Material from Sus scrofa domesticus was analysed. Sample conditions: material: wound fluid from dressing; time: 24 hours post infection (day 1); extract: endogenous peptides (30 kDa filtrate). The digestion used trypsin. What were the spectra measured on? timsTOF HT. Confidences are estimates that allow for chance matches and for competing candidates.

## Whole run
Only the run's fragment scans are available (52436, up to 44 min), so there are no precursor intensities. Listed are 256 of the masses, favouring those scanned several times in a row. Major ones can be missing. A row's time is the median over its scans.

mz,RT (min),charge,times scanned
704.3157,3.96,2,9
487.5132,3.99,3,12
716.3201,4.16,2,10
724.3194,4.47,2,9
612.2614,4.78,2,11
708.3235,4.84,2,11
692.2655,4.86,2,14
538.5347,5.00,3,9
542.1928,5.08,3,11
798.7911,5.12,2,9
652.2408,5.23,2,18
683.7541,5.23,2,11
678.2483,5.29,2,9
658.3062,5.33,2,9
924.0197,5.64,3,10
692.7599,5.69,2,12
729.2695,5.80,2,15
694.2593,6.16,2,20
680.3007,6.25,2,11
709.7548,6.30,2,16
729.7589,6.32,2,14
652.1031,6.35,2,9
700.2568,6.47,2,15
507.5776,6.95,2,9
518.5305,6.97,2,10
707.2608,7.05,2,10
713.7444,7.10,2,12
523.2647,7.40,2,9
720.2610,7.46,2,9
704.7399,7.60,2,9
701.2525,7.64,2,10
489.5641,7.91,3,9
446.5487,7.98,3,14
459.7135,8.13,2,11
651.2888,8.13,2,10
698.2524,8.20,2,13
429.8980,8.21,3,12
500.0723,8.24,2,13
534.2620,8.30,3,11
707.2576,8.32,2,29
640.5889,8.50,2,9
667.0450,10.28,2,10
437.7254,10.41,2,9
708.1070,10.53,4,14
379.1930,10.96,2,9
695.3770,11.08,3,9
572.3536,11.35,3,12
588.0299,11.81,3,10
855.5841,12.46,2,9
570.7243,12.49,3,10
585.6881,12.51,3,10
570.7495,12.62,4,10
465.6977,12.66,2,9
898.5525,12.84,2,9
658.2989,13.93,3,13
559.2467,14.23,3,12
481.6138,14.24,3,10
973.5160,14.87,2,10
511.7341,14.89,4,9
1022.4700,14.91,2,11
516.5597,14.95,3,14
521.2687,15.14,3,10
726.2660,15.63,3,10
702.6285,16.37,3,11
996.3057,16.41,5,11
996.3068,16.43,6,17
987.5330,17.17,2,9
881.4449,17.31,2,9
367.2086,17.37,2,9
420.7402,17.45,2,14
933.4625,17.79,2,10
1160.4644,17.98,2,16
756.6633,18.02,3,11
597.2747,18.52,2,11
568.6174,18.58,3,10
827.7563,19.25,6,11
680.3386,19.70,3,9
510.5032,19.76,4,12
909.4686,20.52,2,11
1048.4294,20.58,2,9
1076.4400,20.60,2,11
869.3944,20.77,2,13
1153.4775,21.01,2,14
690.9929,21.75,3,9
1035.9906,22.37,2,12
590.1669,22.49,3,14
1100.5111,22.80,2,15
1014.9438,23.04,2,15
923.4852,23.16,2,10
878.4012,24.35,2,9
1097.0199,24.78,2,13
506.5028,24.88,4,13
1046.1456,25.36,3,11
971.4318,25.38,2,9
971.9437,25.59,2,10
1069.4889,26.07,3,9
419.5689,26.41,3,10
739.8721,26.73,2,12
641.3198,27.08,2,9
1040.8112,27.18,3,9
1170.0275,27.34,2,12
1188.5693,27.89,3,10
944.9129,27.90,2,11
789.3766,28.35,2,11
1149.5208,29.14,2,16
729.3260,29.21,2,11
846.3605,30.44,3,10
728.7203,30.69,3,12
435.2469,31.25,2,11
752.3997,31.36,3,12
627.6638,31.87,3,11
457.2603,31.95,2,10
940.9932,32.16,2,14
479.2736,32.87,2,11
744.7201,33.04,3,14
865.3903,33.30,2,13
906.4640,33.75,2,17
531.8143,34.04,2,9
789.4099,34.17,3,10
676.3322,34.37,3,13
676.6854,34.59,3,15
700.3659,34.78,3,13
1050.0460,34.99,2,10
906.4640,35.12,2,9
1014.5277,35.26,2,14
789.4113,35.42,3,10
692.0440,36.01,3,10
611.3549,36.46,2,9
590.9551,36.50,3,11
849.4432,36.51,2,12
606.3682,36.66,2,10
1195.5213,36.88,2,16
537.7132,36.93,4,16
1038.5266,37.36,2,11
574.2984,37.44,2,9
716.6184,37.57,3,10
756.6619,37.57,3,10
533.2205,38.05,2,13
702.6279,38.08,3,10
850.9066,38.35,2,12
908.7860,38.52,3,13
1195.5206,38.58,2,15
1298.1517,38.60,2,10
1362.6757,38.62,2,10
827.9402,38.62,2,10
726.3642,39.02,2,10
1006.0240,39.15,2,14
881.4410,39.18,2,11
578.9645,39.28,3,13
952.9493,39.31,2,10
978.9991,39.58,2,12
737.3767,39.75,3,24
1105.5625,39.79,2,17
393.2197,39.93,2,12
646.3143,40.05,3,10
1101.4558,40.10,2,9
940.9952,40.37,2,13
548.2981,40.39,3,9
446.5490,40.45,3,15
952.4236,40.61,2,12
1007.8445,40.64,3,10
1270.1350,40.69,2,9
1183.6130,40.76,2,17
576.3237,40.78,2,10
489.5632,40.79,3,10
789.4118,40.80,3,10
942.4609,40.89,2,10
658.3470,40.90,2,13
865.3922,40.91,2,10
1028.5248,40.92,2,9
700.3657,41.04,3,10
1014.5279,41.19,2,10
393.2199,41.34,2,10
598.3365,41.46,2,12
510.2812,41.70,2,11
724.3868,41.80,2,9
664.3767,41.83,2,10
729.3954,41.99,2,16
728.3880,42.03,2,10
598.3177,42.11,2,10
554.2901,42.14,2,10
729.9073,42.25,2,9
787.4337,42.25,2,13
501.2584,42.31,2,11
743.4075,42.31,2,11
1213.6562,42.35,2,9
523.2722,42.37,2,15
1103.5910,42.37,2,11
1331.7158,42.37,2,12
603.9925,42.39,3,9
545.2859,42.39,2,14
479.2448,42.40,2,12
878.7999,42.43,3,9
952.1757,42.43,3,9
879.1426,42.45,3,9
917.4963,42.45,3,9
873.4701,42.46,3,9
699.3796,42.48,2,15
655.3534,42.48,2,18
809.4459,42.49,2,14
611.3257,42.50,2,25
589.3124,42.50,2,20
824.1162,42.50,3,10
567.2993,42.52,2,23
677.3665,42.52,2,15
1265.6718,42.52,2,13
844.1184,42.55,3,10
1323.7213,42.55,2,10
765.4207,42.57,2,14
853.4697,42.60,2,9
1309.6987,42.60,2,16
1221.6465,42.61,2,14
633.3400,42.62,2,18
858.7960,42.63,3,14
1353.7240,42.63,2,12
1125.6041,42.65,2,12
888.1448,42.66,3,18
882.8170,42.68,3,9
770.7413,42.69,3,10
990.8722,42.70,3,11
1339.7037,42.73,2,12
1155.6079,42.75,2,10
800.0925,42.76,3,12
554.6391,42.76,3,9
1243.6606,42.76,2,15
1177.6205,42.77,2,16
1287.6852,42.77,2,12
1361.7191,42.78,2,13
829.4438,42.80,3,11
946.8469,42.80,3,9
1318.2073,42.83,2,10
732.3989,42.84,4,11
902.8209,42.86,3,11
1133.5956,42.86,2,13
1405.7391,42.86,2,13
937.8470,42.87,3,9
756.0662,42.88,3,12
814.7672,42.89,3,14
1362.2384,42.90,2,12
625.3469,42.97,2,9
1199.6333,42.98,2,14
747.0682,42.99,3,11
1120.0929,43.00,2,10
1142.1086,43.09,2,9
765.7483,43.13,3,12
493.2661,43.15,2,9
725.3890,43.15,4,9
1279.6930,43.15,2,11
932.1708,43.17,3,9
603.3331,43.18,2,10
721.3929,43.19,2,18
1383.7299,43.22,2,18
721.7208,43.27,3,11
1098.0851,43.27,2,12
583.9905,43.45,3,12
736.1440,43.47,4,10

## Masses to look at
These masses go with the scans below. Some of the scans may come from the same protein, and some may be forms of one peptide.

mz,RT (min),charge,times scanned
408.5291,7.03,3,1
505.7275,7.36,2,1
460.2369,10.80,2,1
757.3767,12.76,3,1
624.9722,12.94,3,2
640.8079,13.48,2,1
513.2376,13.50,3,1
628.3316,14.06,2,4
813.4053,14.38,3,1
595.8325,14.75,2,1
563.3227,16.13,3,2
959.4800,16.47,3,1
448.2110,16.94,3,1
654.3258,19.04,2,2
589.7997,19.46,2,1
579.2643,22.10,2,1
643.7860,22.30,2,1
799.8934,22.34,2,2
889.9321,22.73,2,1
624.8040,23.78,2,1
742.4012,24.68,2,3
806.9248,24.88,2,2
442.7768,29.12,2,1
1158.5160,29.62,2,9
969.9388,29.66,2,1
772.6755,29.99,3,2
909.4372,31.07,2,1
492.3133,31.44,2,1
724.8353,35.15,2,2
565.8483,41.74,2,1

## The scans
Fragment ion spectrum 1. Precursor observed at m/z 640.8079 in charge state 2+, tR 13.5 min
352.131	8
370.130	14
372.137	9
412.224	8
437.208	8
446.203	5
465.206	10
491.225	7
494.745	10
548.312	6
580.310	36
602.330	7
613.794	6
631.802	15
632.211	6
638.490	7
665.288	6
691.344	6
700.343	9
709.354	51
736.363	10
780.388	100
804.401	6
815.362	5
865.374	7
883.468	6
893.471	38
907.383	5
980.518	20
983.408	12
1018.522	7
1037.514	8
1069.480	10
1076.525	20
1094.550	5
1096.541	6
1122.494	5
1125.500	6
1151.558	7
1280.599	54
Peak labels:
y5	580.310
y6 +E	709.354
y7 +A	780.388
y8 +L	893.471
y9 +S	980.518
y10 +G	1037.514
y11 +G	1094.550
y12 +G	1151.558
y6-H2O	691.344
y11-H2O	1076.525
b5-H2O	370.130
precursor-H2O(2+)	631.802
Candidate sequences:
1. EGGGSLAEYQAKA (prob. 0.99)

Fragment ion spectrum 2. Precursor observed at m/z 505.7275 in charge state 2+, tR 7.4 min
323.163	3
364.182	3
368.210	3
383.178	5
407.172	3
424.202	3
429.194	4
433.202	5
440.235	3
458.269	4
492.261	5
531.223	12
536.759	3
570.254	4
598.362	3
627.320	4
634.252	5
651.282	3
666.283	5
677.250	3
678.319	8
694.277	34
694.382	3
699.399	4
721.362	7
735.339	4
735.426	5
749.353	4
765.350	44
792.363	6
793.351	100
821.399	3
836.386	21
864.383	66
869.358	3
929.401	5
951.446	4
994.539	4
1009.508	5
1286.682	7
Peak labels:
b5	531.223
b6 +Y	694.277
b7 +V	793.351
b8 +A	864.383
b6-NH3	677.250
a6	666.283
a7	765.350
a8	836.386
Candidate sequences:
1. DSGRDYVAQ (prob. 0.90)

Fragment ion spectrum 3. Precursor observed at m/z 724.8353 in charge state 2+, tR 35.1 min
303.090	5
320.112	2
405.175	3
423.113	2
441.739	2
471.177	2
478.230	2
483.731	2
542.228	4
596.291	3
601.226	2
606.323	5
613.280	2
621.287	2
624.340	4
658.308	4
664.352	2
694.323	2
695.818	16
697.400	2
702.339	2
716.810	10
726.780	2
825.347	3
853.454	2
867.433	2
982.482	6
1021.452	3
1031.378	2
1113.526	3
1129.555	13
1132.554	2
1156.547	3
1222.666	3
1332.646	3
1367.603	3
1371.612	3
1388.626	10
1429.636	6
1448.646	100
Peak labels:
y6	825.347
y8 +PV	1021.452
b6	624.340
b8 +TQ	853.454
b9 +E	982.482
b10 +F	1129.555
b6-H2O	606.323
Candidate sequences:
1. EQLGPVTQEFWD (prob. 0.85)
2. none of these (prob. 0.15)

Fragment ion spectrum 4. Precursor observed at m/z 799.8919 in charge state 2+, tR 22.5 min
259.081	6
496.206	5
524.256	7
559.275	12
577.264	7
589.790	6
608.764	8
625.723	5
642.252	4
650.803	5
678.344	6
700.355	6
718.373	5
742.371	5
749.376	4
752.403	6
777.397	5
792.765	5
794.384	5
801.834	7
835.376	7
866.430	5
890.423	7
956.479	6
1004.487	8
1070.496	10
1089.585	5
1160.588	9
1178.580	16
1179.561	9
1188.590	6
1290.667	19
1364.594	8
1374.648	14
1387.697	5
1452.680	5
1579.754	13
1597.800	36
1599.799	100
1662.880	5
Peak labels:
b6	718.373
b12	1160.588
b14 +EY	1452.680
b6-H2O	700.355
Candidate sequences:
1. FEALKEGGGSLAEYQ (prob. 0.55)
2. none of these (prob. 0.45)

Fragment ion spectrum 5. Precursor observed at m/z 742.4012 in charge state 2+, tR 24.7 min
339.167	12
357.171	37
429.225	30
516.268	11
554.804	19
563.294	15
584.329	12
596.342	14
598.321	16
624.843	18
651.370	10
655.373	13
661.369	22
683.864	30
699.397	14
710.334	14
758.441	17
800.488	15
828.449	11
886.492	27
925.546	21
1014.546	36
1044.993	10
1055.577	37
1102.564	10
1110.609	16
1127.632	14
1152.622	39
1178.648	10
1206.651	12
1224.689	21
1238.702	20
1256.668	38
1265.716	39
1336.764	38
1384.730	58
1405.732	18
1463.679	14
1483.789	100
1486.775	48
Peak labels:
y5	516.268
y8 +EKL	886.492
y9 +Q	1014.546
y10 +L	1127.632
y11 +E	1256.668
y12 +Q	1384.730
b3 +VQE	357.171
b5 +LQ	598.321
b9	1055.577
b10 +P	1152.622
b11 +L	1265.716
b12 +A	1336.764
y10-NH3	1110.609
y12-H2O(2+)	683.864
b3-H2O	339.167
b6-NH3	710.334
b11-NH3(2+)	624.843
Candidate sequences:
1. VQELQEKLSPLAE (prob. 0.99)

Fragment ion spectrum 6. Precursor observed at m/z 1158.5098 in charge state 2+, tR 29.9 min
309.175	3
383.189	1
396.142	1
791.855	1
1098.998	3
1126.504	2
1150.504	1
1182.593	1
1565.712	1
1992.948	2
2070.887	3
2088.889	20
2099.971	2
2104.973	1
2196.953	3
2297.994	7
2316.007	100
Peak labels:
y3 +M[Oxidation]ET	396.142
y16	2088.889
b17	2196.953
b17(2+)	1098.998
y16-H2O	2070.887
precursor-CH4SO(2+)	1126.504
precursor	2316.007
Candidate sequences:
1. VQPYLDDFQNKWQEEM[Oxidation]ET (prob. 0.60)
2. none of these (prob. 0.40)

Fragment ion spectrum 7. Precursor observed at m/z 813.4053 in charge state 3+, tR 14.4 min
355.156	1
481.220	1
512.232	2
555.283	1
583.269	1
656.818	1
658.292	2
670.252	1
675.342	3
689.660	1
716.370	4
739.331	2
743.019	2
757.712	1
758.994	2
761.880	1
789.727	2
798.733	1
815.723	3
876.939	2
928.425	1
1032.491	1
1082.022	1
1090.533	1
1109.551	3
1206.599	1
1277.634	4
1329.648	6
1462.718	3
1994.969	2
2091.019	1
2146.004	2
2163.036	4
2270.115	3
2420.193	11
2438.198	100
Peak labels:
y10	1090.533
y13 +PAA	1329.648
y22	2270.115
y23(3+) +P	789.727
b4	355.156
b6 +EV	583.269
b11	1109.551
b11(2+)	555.283
b12 +P	1206.599
b13 +A	1277.634
b15 +AN	1462.718
b21(2+)	1032.491
b22 +V	2163.036
b22(2+)	1082.022
y13-NH3(2+)	656.818
b22-NH3	2146.004
precursor	2438.198
Candidate sequences:
1. APADEVKPAETPAANSDQTVAVKE (prob. 0.90)

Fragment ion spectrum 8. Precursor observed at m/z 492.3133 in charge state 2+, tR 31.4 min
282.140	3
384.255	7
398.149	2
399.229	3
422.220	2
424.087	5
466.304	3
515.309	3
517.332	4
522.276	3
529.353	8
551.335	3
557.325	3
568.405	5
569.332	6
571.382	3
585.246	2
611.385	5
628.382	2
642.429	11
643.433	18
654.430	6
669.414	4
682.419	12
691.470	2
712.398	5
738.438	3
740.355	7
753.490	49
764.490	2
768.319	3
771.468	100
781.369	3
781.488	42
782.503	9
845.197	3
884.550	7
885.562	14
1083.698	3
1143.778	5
Peak labels:
y6	642.429
y7 +E	771.468
y8 +I	884.550
b5	611.385
b7 +GI	781.488
a7	753.490
Candidate sequences:
1. VIEIRGILA (prob. 0.99)

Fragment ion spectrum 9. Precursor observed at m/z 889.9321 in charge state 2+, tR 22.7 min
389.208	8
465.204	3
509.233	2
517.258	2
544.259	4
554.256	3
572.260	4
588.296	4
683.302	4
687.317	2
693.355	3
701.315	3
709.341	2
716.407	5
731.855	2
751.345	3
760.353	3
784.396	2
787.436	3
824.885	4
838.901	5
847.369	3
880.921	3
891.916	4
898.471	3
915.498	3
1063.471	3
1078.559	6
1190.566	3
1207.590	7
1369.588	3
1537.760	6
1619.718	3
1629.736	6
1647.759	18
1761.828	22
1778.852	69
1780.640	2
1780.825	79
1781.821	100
Peak labels:
y3 +EQL	389.208
y4 +Q	517.258
y5 +A	588.296
y6 +K	716.407
y7 +A	787.436
y8 +Q	915.498
y9 +Y	1078.559
y10 +E	1207.590
b7	572.260
b8 +E	701.315
b11 +YQA	1063.471
b15(2+)	760.353
b16 +Q	1647.759
y8-NH3	898.471
y10-NH3	1190.566
b7-H2O	554.256
b8-H2O	683.302
b14-NH3(2+)	687.317
b15-H2O(2+)	751.345
b16-H2O	1629.736
precursor-H2O(2+)	880.921
precursor	1778.852
Candidate sequences:
1. EGGGSLAEYQAKAQEQL (prob. 0.99)

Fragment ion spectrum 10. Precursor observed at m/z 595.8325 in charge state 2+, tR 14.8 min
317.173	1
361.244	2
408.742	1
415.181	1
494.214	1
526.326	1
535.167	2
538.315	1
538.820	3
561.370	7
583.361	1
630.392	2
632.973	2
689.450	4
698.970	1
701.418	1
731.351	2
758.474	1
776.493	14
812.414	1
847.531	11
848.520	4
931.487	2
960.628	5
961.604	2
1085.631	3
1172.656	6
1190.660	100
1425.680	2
Peak labels:
y3 +TLK	361.244
y5 +TV	561.370
y6 +K	689.450
y7 +S	776.493
y8 +A	847.531
y9 +L	960.628
y10(2+) +D	538.315
b4	415.181
b7 +SKT	731.351
b9 +VT	931.487
y7-H2O	758.474
b8-H2O	812.414
precursor	1190.660
Candidate sequences:
1. DDLASKTVTLK (prob. 0.99)

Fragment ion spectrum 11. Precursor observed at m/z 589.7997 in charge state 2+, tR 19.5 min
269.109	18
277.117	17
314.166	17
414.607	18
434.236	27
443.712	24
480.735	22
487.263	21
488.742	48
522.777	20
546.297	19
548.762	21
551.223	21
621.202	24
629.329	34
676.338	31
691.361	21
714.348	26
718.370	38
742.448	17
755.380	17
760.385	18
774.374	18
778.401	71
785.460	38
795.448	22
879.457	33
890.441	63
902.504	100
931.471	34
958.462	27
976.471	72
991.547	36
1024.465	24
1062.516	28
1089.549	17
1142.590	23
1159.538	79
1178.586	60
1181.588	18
Peak labels:
y10	902.504
b2 +FE	277.117
b6	718.370
b10	976.471
b10(2+)	488.742
b11 +L	1089.549
b10-H2O	958.462
Candidate sequences:
1. FEALKEGGGSLA (prob. 0.65)
2. none of these (prob. 0.35)

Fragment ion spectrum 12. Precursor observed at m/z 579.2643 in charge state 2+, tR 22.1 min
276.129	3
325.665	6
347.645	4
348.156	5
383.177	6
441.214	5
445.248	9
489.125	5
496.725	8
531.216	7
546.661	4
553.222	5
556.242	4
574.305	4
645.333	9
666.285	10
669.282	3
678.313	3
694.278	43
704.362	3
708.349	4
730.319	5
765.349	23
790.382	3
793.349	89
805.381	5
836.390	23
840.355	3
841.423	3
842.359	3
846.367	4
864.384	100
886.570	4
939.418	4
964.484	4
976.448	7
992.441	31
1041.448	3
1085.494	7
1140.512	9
Against scan 2, the neutral mass is about 147.07 Da heavier. The peaks in common include that scan's b5, b6, b7 and b8.
Peak labels:
b5	531.216
b6 +Y	694.278
b6(2+)	347.645
b7 +V	793.349
b8 +A	864.384
b9 +Q	992.441
b9(2+)	496.725
y3-NH3	348.156
y7-NH3(2+)	441.214
b8-H2O	846.367
a6	666.285
a7	765.349
a8	836.390
Candidate sequences:
1. DSGRDYVAQF (prob. 0.98)

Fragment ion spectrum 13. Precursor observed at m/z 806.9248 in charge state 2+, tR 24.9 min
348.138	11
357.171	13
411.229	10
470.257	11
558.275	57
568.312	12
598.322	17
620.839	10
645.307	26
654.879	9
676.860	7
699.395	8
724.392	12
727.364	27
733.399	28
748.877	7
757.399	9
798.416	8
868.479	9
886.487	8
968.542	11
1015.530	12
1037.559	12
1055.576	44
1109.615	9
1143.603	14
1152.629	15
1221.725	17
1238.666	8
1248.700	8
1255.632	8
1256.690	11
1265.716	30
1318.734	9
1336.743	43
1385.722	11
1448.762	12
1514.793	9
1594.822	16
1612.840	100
Against scan 5, this peptide measures about 129.05 Da heavier. Shared peaks include that scan's b3, b5, b9, b10, b11 and b12. Shifted by that mass: that scan's y5 to 645.307 (y6 here), y8 to 1015.530 (y9 here), y9 to 1143.603 (y10 here), y10 to 1256.690 (y11 here), y11 to 1385.722 (y12 here).
Peak labels:
y3 +AEE	348.138
y5 +PL	558.275
y6 +S	645.307
y8 +KL	886.487
y9 +E	1015.530
y10 +Q	1143.603
y11 +L	1256.690
y12 +E	1385.722
y13(2+) +Q	757.399
b3 +VQE	357.171
b4 +L	470.257
b5 +Q	598.322
b6 +E	727.364
b8 +KL	968.542
b9 +S	1055.576
b10 +P	1152.629
b11 +L	1265.716
b12 +A	1336.743
b13(2+) +E	733.399
y8-H2O	868.479
y11-H2O	1238.666
y13-NH3(2+)	748.877
b9-H2O	1037.559
b10-NH3(2+)	568.312
b11-NH3	1248.700
b12-H2O	1318.734
b13-NH3	1448.762
b13-H2O(2+)	724.392
precursor-NH3(2+)	798.416
precursor	1612.840
Candidate sequences:
1. VQELQEKLSPLAEE (prob. 0.99)

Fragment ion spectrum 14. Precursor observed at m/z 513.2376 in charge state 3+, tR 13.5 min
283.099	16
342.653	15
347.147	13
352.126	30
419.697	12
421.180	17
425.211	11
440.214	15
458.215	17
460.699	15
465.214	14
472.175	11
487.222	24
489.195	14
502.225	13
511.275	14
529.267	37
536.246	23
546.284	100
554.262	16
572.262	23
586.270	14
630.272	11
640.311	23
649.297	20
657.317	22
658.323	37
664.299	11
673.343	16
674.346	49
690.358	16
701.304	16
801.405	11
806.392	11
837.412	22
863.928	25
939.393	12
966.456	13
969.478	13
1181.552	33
Against scan 9, the neutral mass is about 241.16 Da lighter. Shared peaks include scan 9's b7 and b8. Moved by the same mass: scan 9's y7 to 546.284 (y5 here), y8 to 674.346 (y6 here), y9 to 837.412 (y7 here).
Peak labels:
y5	546.284
y6 +Q	674.346
y7 +Y	837.412
y8 +E	966.456
b7	572.262
b8 +E	701.304
y5-NH3	529.267
y6-NH3	657.317
b4-H2O	283.099
b7-H2O	554.262
Candidate sequences:
1. EGGGSLAEYQAKAQE (prob. 0.90)

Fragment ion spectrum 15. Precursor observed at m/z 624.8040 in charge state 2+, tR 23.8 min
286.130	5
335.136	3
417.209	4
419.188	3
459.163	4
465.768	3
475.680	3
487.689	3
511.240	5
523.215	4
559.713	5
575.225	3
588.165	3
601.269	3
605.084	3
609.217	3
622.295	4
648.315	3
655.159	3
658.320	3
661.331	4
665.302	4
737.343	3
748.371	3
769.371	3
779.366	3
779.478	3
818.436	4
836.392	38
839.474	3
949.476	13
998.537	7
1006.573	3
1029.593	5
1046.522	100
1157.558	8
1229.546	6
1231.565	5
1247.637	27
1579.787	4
Peak labels:
y7	779.366
y8 +G	836.392
y9 +L	949.476
y10 +P	1046.522
Candidate sequences:
1. MAPLGAEFREGA (prob. 0.85)
2. none of these (prob. 0.15)

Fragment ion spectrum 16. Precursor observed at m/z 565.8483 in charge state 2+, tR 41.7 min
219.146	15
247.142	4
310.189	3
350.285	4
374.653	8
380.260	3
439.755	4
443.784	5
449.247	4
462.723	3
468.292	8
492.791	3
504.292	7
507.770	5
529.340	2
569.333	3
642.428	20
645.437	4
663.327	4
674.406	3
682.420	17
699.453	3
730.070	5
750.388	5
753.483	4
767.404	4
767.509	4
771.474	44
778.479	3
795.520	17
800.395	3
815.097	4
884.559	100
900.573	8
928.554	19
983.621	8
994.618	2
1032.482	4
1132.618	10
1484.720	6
Relative to scan 8, this peptide measures about 147.07 Da heavier. Recurring here: that scan's y6, y7 and y8. Moved by the same mass: that scan's b7 to 928.554 (b8 here).
Peak labels:
y5	529.340
y6 +I	642.428
y7 +E	771.474
y8 +I	884.559
y9 +V	983.621
b2 +FV	247.142
b8	928.554
a2	219.146
Candidate sequences:
1. FVIEIRGILA (prob. 0.99)

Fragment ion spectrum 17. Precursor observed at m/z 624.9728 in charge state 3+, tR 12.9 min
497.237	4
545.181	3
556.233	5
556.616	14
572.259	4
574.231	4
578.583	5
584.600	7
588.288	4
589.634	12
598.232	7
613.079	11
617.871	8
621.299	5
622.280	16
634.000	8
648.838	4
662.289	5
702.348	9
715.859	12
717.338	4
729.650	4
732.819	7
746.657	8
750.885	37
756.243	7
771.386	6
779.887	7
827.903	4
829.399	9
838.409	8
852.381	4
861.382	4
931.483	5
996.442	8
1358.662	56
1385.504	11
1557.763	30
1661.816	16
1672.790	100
Peak labels: none made
Candidate sequences: no confident match

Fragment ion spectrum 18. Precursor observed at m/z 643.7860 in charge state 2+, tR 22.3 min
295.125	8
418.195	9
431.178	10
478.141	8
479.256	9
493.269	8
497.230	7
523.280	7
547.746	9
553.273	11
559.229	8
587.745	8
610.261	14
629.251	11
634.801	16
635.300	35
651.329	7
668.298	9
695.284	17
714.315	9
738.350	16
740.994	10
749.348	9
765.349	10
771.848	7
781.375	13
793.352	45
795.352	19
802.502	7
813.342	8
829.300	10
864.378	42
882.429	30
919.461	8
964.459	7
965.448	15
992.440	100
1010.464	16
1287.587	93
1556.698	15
Against scan 12, this peptide measures about 129.04 Da heavier. The peaks in common include that scan's b7, b8 and b9.
Peak labels:
y2 +FE	295.125
b7	793.352
b8 +A	864.378
b9 +Q	992.440
y6-H2O	738.350
y8-NH3	1010.464
a7	765.349
Candidate sequences:
1. DSGRDYVAQFE (prob. 0.50)
2. none of these (prob. 0.50)

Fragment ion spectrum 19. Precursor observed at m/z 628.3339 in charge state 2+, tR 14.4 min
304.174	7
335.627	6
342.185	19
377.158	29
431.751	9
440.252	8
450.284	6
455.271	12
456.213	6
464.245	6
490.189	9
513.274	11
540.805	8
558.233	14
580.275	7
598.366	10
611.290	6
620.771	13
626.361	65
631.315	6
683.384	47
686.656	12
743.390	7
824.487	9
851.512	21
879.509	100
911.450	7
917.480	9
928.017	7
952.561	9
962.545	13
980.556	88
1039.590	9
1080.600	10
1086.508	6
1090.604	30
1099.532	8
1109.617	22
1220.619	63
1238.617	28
Peak labels:
y7	743.390
b4	513.274
b5 +L	626.361
b6 +G	683.384
b8 +PV	879.509
b8(2+)	440.252
b9 +T	980.556
b8-NH3(2+)	431.751
b9-H2O	962.545
b10-H2O	1090.604
a5	598.366
a8	851.512
a9	952.561
Candidate sequences:
1. VREQLGPVTQE (prob. 0.99)

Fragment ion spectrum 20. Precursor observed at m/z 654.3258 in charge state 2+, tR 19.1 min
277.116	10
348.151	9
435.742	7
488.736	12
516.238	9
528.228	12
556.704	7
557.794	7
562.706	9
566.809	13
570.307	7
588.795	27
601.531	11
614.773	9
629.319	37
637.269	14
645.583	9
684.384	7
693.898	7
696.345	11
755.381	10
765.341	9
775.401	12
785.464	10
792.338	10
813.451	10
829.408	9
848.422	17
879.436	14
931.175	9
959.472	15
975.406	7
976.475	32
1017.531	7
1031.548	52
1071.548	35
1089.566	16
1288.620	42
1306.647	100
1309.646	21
Peak labels:
y11	1031.548
b2 +FE	277.116
b3 +A	348.151
b7	775.401
b10 +GGS	976.475
b10(2+)	488.736
b11 +L	1089.566
y9-H2O	829.408
b11-H2O	1071.548
Candidate sequences:
1. FEALKEGGGSLAE (prob. 0.80)
2. none of these (prob. 0.20)

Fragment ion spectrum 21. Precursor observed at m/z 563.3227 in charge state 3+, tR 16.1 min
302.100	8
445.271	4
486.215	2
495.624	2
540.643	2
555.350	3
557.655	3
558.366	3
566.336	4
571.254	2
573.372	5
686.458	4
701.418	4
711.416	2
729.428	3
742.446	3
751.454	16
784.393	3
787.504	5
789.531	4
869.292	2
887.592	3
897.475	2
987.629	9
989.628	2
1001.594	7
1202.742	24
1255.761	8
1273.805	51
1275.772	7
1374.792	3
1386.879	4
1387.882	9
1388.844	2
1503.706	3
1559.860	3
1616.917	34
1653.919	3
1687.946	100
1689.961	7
Peak labels:
y4	445.271
y5 +K	573.372
y6 +L	686.458
y7 +T	787.504
y9 +TV	987.629
y10(2+) +K	558.366
y11 +S	1202.742
y12 +A	1273.805
y13 +L	1386.879
y14(2+) +D	751.454
y15 +D	1616.917
b3 +ADD	302.100
b5 +LA	486.215
y12-H2O	1255.761
y14-H2O(2+)	742.446
b8-H2O	784.393
precursor-NH3(3+)	557.655
Candidate sequences:
1. ADDLASKTVTLKGQIK (prob. 0.99)

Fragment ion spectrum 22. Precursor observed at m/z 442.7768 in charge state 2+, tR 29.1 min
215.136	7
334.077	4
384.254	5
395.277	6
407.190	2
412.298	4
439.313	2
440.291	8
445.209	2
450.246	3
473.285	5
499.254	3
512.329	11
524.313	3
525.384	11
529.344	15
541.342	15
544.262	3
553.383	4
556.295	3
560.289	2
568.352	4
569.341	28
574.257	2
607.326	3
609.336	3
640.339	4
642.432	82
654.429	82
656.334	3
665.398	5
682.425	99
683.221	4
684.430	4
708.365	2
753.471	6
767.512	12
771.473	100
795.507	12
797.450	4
Against scan 8, the neutral mass is about 99.07 Da lighter. Shared peaks include that scan's y6 and y7. Moved by the same mass: that scan's b7 to 682.425 (b6 here).
Peak labels:
y5	529.344
y6 +I	642.432
y7 +E	771.473
b4	512.329
b5 +G	569.341
b6 +I	682.425
b7 +L	795.507
y7-H2O	753.471
b6-NH3	665.398
a2	215.136
a5	541.342
a6	654.429
a7	767.512
Candidate sequences:
1. IEIRGILA (prob. 0.99)

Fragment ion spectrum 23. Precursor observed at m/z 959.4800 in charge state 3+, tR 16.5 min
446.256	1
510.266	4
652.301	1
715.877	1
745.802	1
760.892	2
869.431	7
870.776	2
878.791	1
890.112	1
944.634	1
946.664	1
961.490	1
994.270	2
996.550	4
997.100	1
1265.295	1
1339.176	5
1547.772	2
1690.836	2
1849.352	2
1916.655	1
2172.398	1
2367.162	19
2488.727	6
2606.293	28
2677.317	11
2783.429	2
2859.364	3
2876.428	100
Peak labels:
y4	446.256
y23	2367.162
y26 +PAA	2606.293
y26(3+)	869.431
y27 +A	2677.317
y27(2+)	1339.176
b6	510.266
b16	1547.772
precursor	2876.428
Candidate sequences:
1. AQAPAAPADEVKPAETPAANSDQTVAVKE (prob. 0.60)
2. none of these (prob. 0.40)

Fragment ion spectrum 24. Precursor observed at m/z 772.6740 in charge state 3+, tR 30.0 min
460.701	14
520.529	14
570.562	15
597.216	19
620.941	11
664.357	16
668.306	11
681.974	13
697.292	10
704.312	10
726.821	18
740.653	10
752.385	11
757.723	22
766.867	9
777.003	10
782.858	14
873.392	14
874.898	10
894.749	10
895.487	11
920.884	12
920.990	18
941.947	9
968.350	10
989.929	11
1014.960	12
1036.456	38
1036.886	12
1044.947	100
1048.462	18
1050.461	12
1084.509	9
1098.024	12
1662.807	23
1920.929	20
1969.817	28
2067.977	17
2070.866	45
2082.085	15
Peak labels:
y7	968.350
y16(2+)	1044.947
b13	1662.807
y16-H2O	2070.866
Candidate sequences:
1. VQPYLDDFQNKWQEEM[Oxidation]ET (prob. 0.55)
2. none of these (prob. 0.45)

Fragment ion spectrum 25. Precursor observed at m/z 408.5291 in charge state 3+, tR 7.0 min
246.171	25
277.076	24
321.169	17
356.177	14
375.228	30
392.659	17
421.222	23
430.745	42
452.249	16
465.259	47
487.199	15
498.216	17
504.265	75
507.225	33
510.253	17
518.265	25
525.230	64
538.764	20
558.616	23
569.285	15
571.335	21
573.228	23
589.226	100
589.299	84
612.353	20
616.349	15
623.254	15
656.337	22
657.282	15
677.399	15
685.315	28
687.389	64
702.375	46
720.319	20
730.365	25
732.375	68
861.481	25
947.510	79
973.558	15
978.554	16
Peak labels:
y3 +EVK	375.228
y4 +E	504.265
y6 +DL	732.375
y7(2+) +K	430.745
y8 +S	947.510
b6	720.319
y8-H2O(2+)	465.259
y9-H2O(2+)	538.764
b5-H2O	589.226
Candidate sequences:
1. EM[Oxidation]SKDLEEVK (prob. 0.95)

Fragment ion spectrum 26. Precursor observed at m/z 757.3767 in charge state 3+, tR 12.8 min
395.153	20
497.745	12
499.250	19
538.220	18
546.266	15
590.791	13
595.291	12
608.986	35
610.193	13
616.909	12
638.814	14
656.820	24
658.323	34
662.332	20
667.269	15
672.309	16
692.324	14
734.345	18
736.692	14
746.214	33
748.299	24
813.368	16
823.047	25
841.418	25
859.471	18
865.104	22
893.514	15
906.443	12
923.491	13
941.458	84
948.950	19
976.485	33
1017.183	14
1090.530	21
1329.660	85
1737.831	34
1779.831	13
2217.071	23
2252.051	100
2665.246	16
Against scan 7, the neutral mass is about 168.09 Da lighter. Shared peaks include scan 7's y10 and y13. Moved by the same mass: that scan's b11 to 941.458 (b9 here).
Peak labels:
y9	976.485
y10 +N	1090.530
y13 +PAA	1329.660
b9	941.458
b12(2+) +PAA	590.791
y13-NH3(2+)	656.820
b11-H2O(2+)	546.266
b13-H2O(2+)	638.814
Candidate sequences:
1. ADEVKPAETPAANSDQTVAVKE (prob. 0.60)
2. none of these (prob. 0.40)

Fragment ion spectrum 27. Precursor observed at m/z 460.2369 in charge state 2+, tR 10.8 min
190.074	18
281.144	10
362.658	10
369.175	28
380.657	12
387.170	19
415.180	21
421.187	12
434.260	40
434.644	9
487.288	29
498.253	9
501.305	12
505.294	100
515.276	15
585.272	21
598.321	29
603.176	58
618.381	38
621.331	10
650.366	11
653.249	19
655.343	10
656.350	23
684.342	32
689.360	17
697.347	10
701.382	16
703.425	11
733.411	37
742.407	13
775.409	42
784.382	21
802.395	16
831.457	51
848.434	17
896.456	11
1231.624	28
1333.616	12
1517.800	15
Compared with scan 21, this peptide measures about 768.49 Da lighter. Shifted by that mass: scan 21's y11 to 434.260 (y4 here), y13 to 618.381 (y6 here), y15 to 848.434 (y8 here).
Peak labels:
y4	434.260
y5 +A	505.294
y6 +L	618.381
y7 +D	733.411
y8 +D	848.434
b4	415.180
b8	802.395
y5-H2O	487.288
b8-H2O	784.382
Candidate sequences:
1. ADDLASKTV (prob. 0.99)

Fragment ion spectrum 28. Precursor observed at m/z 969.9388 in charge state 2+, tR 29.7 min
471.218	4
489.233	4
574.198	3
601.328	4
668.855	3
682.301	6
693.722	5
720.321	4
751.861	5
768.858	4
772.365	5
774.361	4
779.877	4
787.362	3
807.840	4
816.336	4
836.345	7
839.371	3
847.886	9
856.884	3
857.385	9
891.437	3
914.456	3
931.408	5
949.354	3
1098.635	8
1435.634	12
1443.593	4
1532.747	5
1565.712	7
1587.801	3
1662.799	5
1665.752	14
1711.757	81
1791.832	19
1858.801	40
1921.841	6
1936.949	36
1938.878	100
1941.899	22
Peak labels:
y13	1711.757
b5	601.328
b13	1662.799
b14 +E	1791.832
y6-NH3	816.336
y13-NH3(2+)	847.886
b4-NH3	471.218
precursor	1938.878
PYLD internal	489.233
Candidate sequences:
1. VQPYLDDFQNKWQEE (prob. 0.40)
2. none of these (prob. 0.60)

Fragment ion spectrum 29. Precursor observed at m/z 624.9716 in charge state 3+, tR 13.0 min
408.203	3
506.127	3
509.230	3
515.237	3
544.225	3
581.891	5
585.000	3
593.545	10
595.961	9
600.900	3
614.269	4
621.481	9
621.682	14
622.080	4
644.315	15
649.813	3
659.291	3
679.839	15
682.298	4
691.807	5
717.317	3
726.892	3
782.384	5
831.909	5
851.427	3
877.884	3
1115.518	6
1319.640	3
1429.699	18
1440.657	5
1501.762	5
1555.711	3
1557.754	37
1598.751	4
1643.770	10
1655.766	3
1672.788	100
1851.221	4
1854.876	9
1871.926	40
Peak labels:
y12(2+)	644.315
y13(2+) +A	679.839
y14 +A	1429.699
y16 +GA	1557.754
y17 +D	1672.788
y18(3+) +L	595.961
b6	515.237
y17-NH3	1655.766
Candidate sequences:
1. SLDGAAAVDSADRSPRPTS (prob. 0.60)
2. none of these (prob. 0.40)

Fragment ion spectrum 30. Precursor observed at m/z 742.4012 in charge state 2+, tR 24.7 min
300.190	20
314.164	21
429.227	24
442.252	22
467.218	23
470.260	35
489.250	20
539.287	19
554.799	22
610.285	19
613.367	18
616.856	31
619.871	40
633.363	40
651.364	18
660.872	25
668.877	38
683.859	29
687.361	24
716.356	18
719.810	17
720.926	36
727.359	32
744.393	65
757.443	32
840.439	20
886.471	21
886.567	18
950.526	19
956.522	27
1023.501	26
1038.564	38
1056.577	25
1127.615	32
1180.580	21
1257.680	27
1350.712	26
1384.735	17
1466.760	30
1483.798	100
Against scan 13, this peptide measures about 129.05 Da lighter. Recurring here: that scan's b4 and b6. Shifted by that mass, divided by the ion's charge: scan 13's b13(2+) to 668.877 (b12(2+) here), y5 to 429.227 (y4 here), y8 to 757.443 (y7 here), y9 to 886.471 (y8 here).
Peak labels:
y4	429.227
y7 +KLS	757.443
y8 +E	886.471
y10 +LQ	1127.615
y12 +QE	1384.735
b4	470.260
b6 +QE	727.359
b11(2+)	633.363
b12(2+) +A	668.877
y12-H2O(2+)	683.859
b8-H2O	950.526
b9-NH3	1038.564
precursor	1483.798
Candidate sequences:
1. VQELQEKLSPLAE (prob. 0.99)

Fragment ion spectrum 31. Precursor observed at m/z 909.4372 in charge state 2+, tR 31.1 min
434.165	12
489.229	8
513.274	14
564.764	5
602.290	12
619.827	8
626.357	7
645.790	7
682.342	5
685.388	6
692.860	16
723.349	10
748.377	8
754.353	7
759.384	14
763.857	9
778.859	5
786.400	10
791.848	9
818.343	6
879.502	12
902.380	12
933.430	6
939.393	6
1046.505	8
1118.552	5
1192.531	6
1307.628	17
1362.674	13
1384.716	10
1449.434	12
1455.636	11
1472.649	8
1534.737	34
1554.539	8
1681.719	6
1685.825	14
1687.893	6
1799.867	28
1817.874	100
Compared with scan 19, this peptide measures about 562.21 Da heavier. Shared peaks include that scan's b4, b5 and b8.
Peak labels:
y3 +WDN	434.165
y7	939.393
y10 +GPV	1192.531
b4	513.274
b5 +L	626.357
b8 +GPV	879.502
b12	1384.716
b12(2+)	692.860
b14 +WD	1685.825
precursor	1817.874
Candidate sequences:
1. VREQLGPVTQEFWDN (prob. 0.75)
2. none of these (prob. 0.25)

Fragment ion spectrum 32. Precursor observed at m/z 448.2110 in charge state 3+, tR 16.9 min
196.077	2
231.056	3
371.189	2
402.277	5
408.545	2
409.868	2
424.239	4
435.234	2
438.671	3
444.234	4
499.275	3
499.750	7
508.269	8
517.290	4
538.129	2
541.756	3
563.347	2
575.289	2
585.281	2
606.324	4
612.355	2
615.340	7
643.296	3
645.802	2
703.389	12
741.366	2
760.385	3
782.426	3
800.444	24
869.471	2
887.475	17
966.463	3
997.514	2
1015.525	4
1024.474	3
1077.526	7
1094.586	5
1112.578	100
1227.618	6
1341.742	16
Peak labels:
y3 +RVK	402.277
y5 +WD	703.389
y6 +P	800.444
y7 +S	887.475
y7(2+)	444.234
y8 +Q	1015.525
y8(2+)	508.269
y9 +P	1112.578
y10 +D	1227.618
y6-H2O	782.426
y7-H2O	869.471
y7-H2O(2+)	435.234
y8-H2O	997.514
y8-NH3(2+)	499.750
y9-H2O	1094.586
Candidate sequences:
1. DDPQSPWDRVK (prob. 0.90)

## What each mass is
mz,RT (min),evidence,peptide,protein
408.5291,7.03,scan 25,EM[Oxidation]SKDLEEVK,APOA1
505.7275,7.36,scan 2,DSGRDYVAQ,APOA1
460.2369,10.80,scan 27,ADDLASKTV,Serpin domain-containing protein (A0A286ZYZ5)
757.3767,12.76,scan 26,ADEVKPAETPAANSDQTVAVKE (uncertain),"BASP1, if the peptide is right"
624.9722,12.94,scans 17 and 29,SLDGAAAVDSADRSPRPTS (uncertain),"Protein 4.1 (A0A8D0T4P3), if the peptide is right"
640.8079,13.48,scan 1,EGGGSLAEYQAKA,APOA1
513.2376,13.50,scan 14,EGGGSLAEYQAKAQE,APOA1
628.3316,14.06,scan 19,VREQLGPVTQE,APOA1
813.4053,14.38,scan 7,APADEVKPAETPAANSDQTVAVKE,BASP1
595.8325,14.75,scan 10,DDLASKTVTLK,Serpin domain-containing protein (A0A286ZYZ5)
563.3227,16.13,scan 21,ADDLASKTVTLKGQIK,Serpin domain-containing protein (A0A286ZYZ5)
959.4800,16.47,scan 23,AQAPAAPADEVKPAETPAANSDQTVAVKE (uncertain),"BASP1, if the peptide is right"
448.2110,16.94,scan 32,DDPQSPWDRVK,APOA1
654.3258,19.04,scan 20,FEALKEGGGSLAE (uncertain),"APOA1, if the peptide is right"
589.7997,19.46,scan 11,FEALKEGGGSLA (uncertain),"APOA1, if the peptide is right"
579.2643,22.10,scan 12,DSGRDYVAQF,APOA1
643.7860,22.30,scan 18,DSGRDYVAQFE (uncertain),"APOA1, if the peptide is right"
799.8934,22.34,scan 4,FEALKEGGGSLAEYQ (uncertain),"APOA1, if the peptide is right"
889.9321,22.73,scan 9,EGGGSLAEYQAKAQEQL,APOA1
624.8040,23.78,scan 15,MAPLGAEFREGA,APOA1
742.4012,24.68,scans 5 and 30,VQELQEKLSPLAE,APOA1
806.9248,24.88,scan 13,VQELQEKLSPLAEE,APOA1
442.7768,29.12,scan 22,IEIRGILA,ALB
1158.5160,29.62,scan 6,VQPYLDDFQNKWQEEM[Oxidation]ET (uncertain),"APOA1, if the peptide is right"
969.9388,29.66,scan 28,VQPYLDDFQNKWQEE (only a guess),"APOA1, if the peptide is right"
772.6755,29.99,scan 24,VQPYLDDFQNKWQEEM[Oxidation]ET (uncertain),"APOA1, if the peptide is right"
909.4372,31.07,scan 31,VREQLGPVTQEFWDN (uncertain),"APOA1, if the peptide is right"
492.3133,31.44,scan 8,VIEIRGILA,ALB
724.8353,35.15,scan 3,EQLGPVTQEFWD,APOA1
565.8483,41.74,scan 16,FVIEIRGILA,ALB

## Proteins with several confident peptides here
- Scans 1, 2, 3, 5, 9, 12, 13, 14, 15, 19, 25, 30 and 32: 12 peptides of Apolipoprotein A-I (APOA1, P18648). These scans cover residues 25-35, 47-56, 83-96, 108-117, 142-153, 157-170 and 206-222 of its 265 residues. Scans 4, 6, 11, 18, 20, 24, 28 and 31 may belong here too.
- Scans 8, 16 and 22: 3 peptides of Albumin (ALB, P08835). These scans cover residues 598-607 of its 607 residues.
- Scans 10, 21 and 27: 3 peptides of Serpin domain-containing protein (LOC106504547, A0A286ZYZ5). These scans cover residues 63-78 of its 445 residues.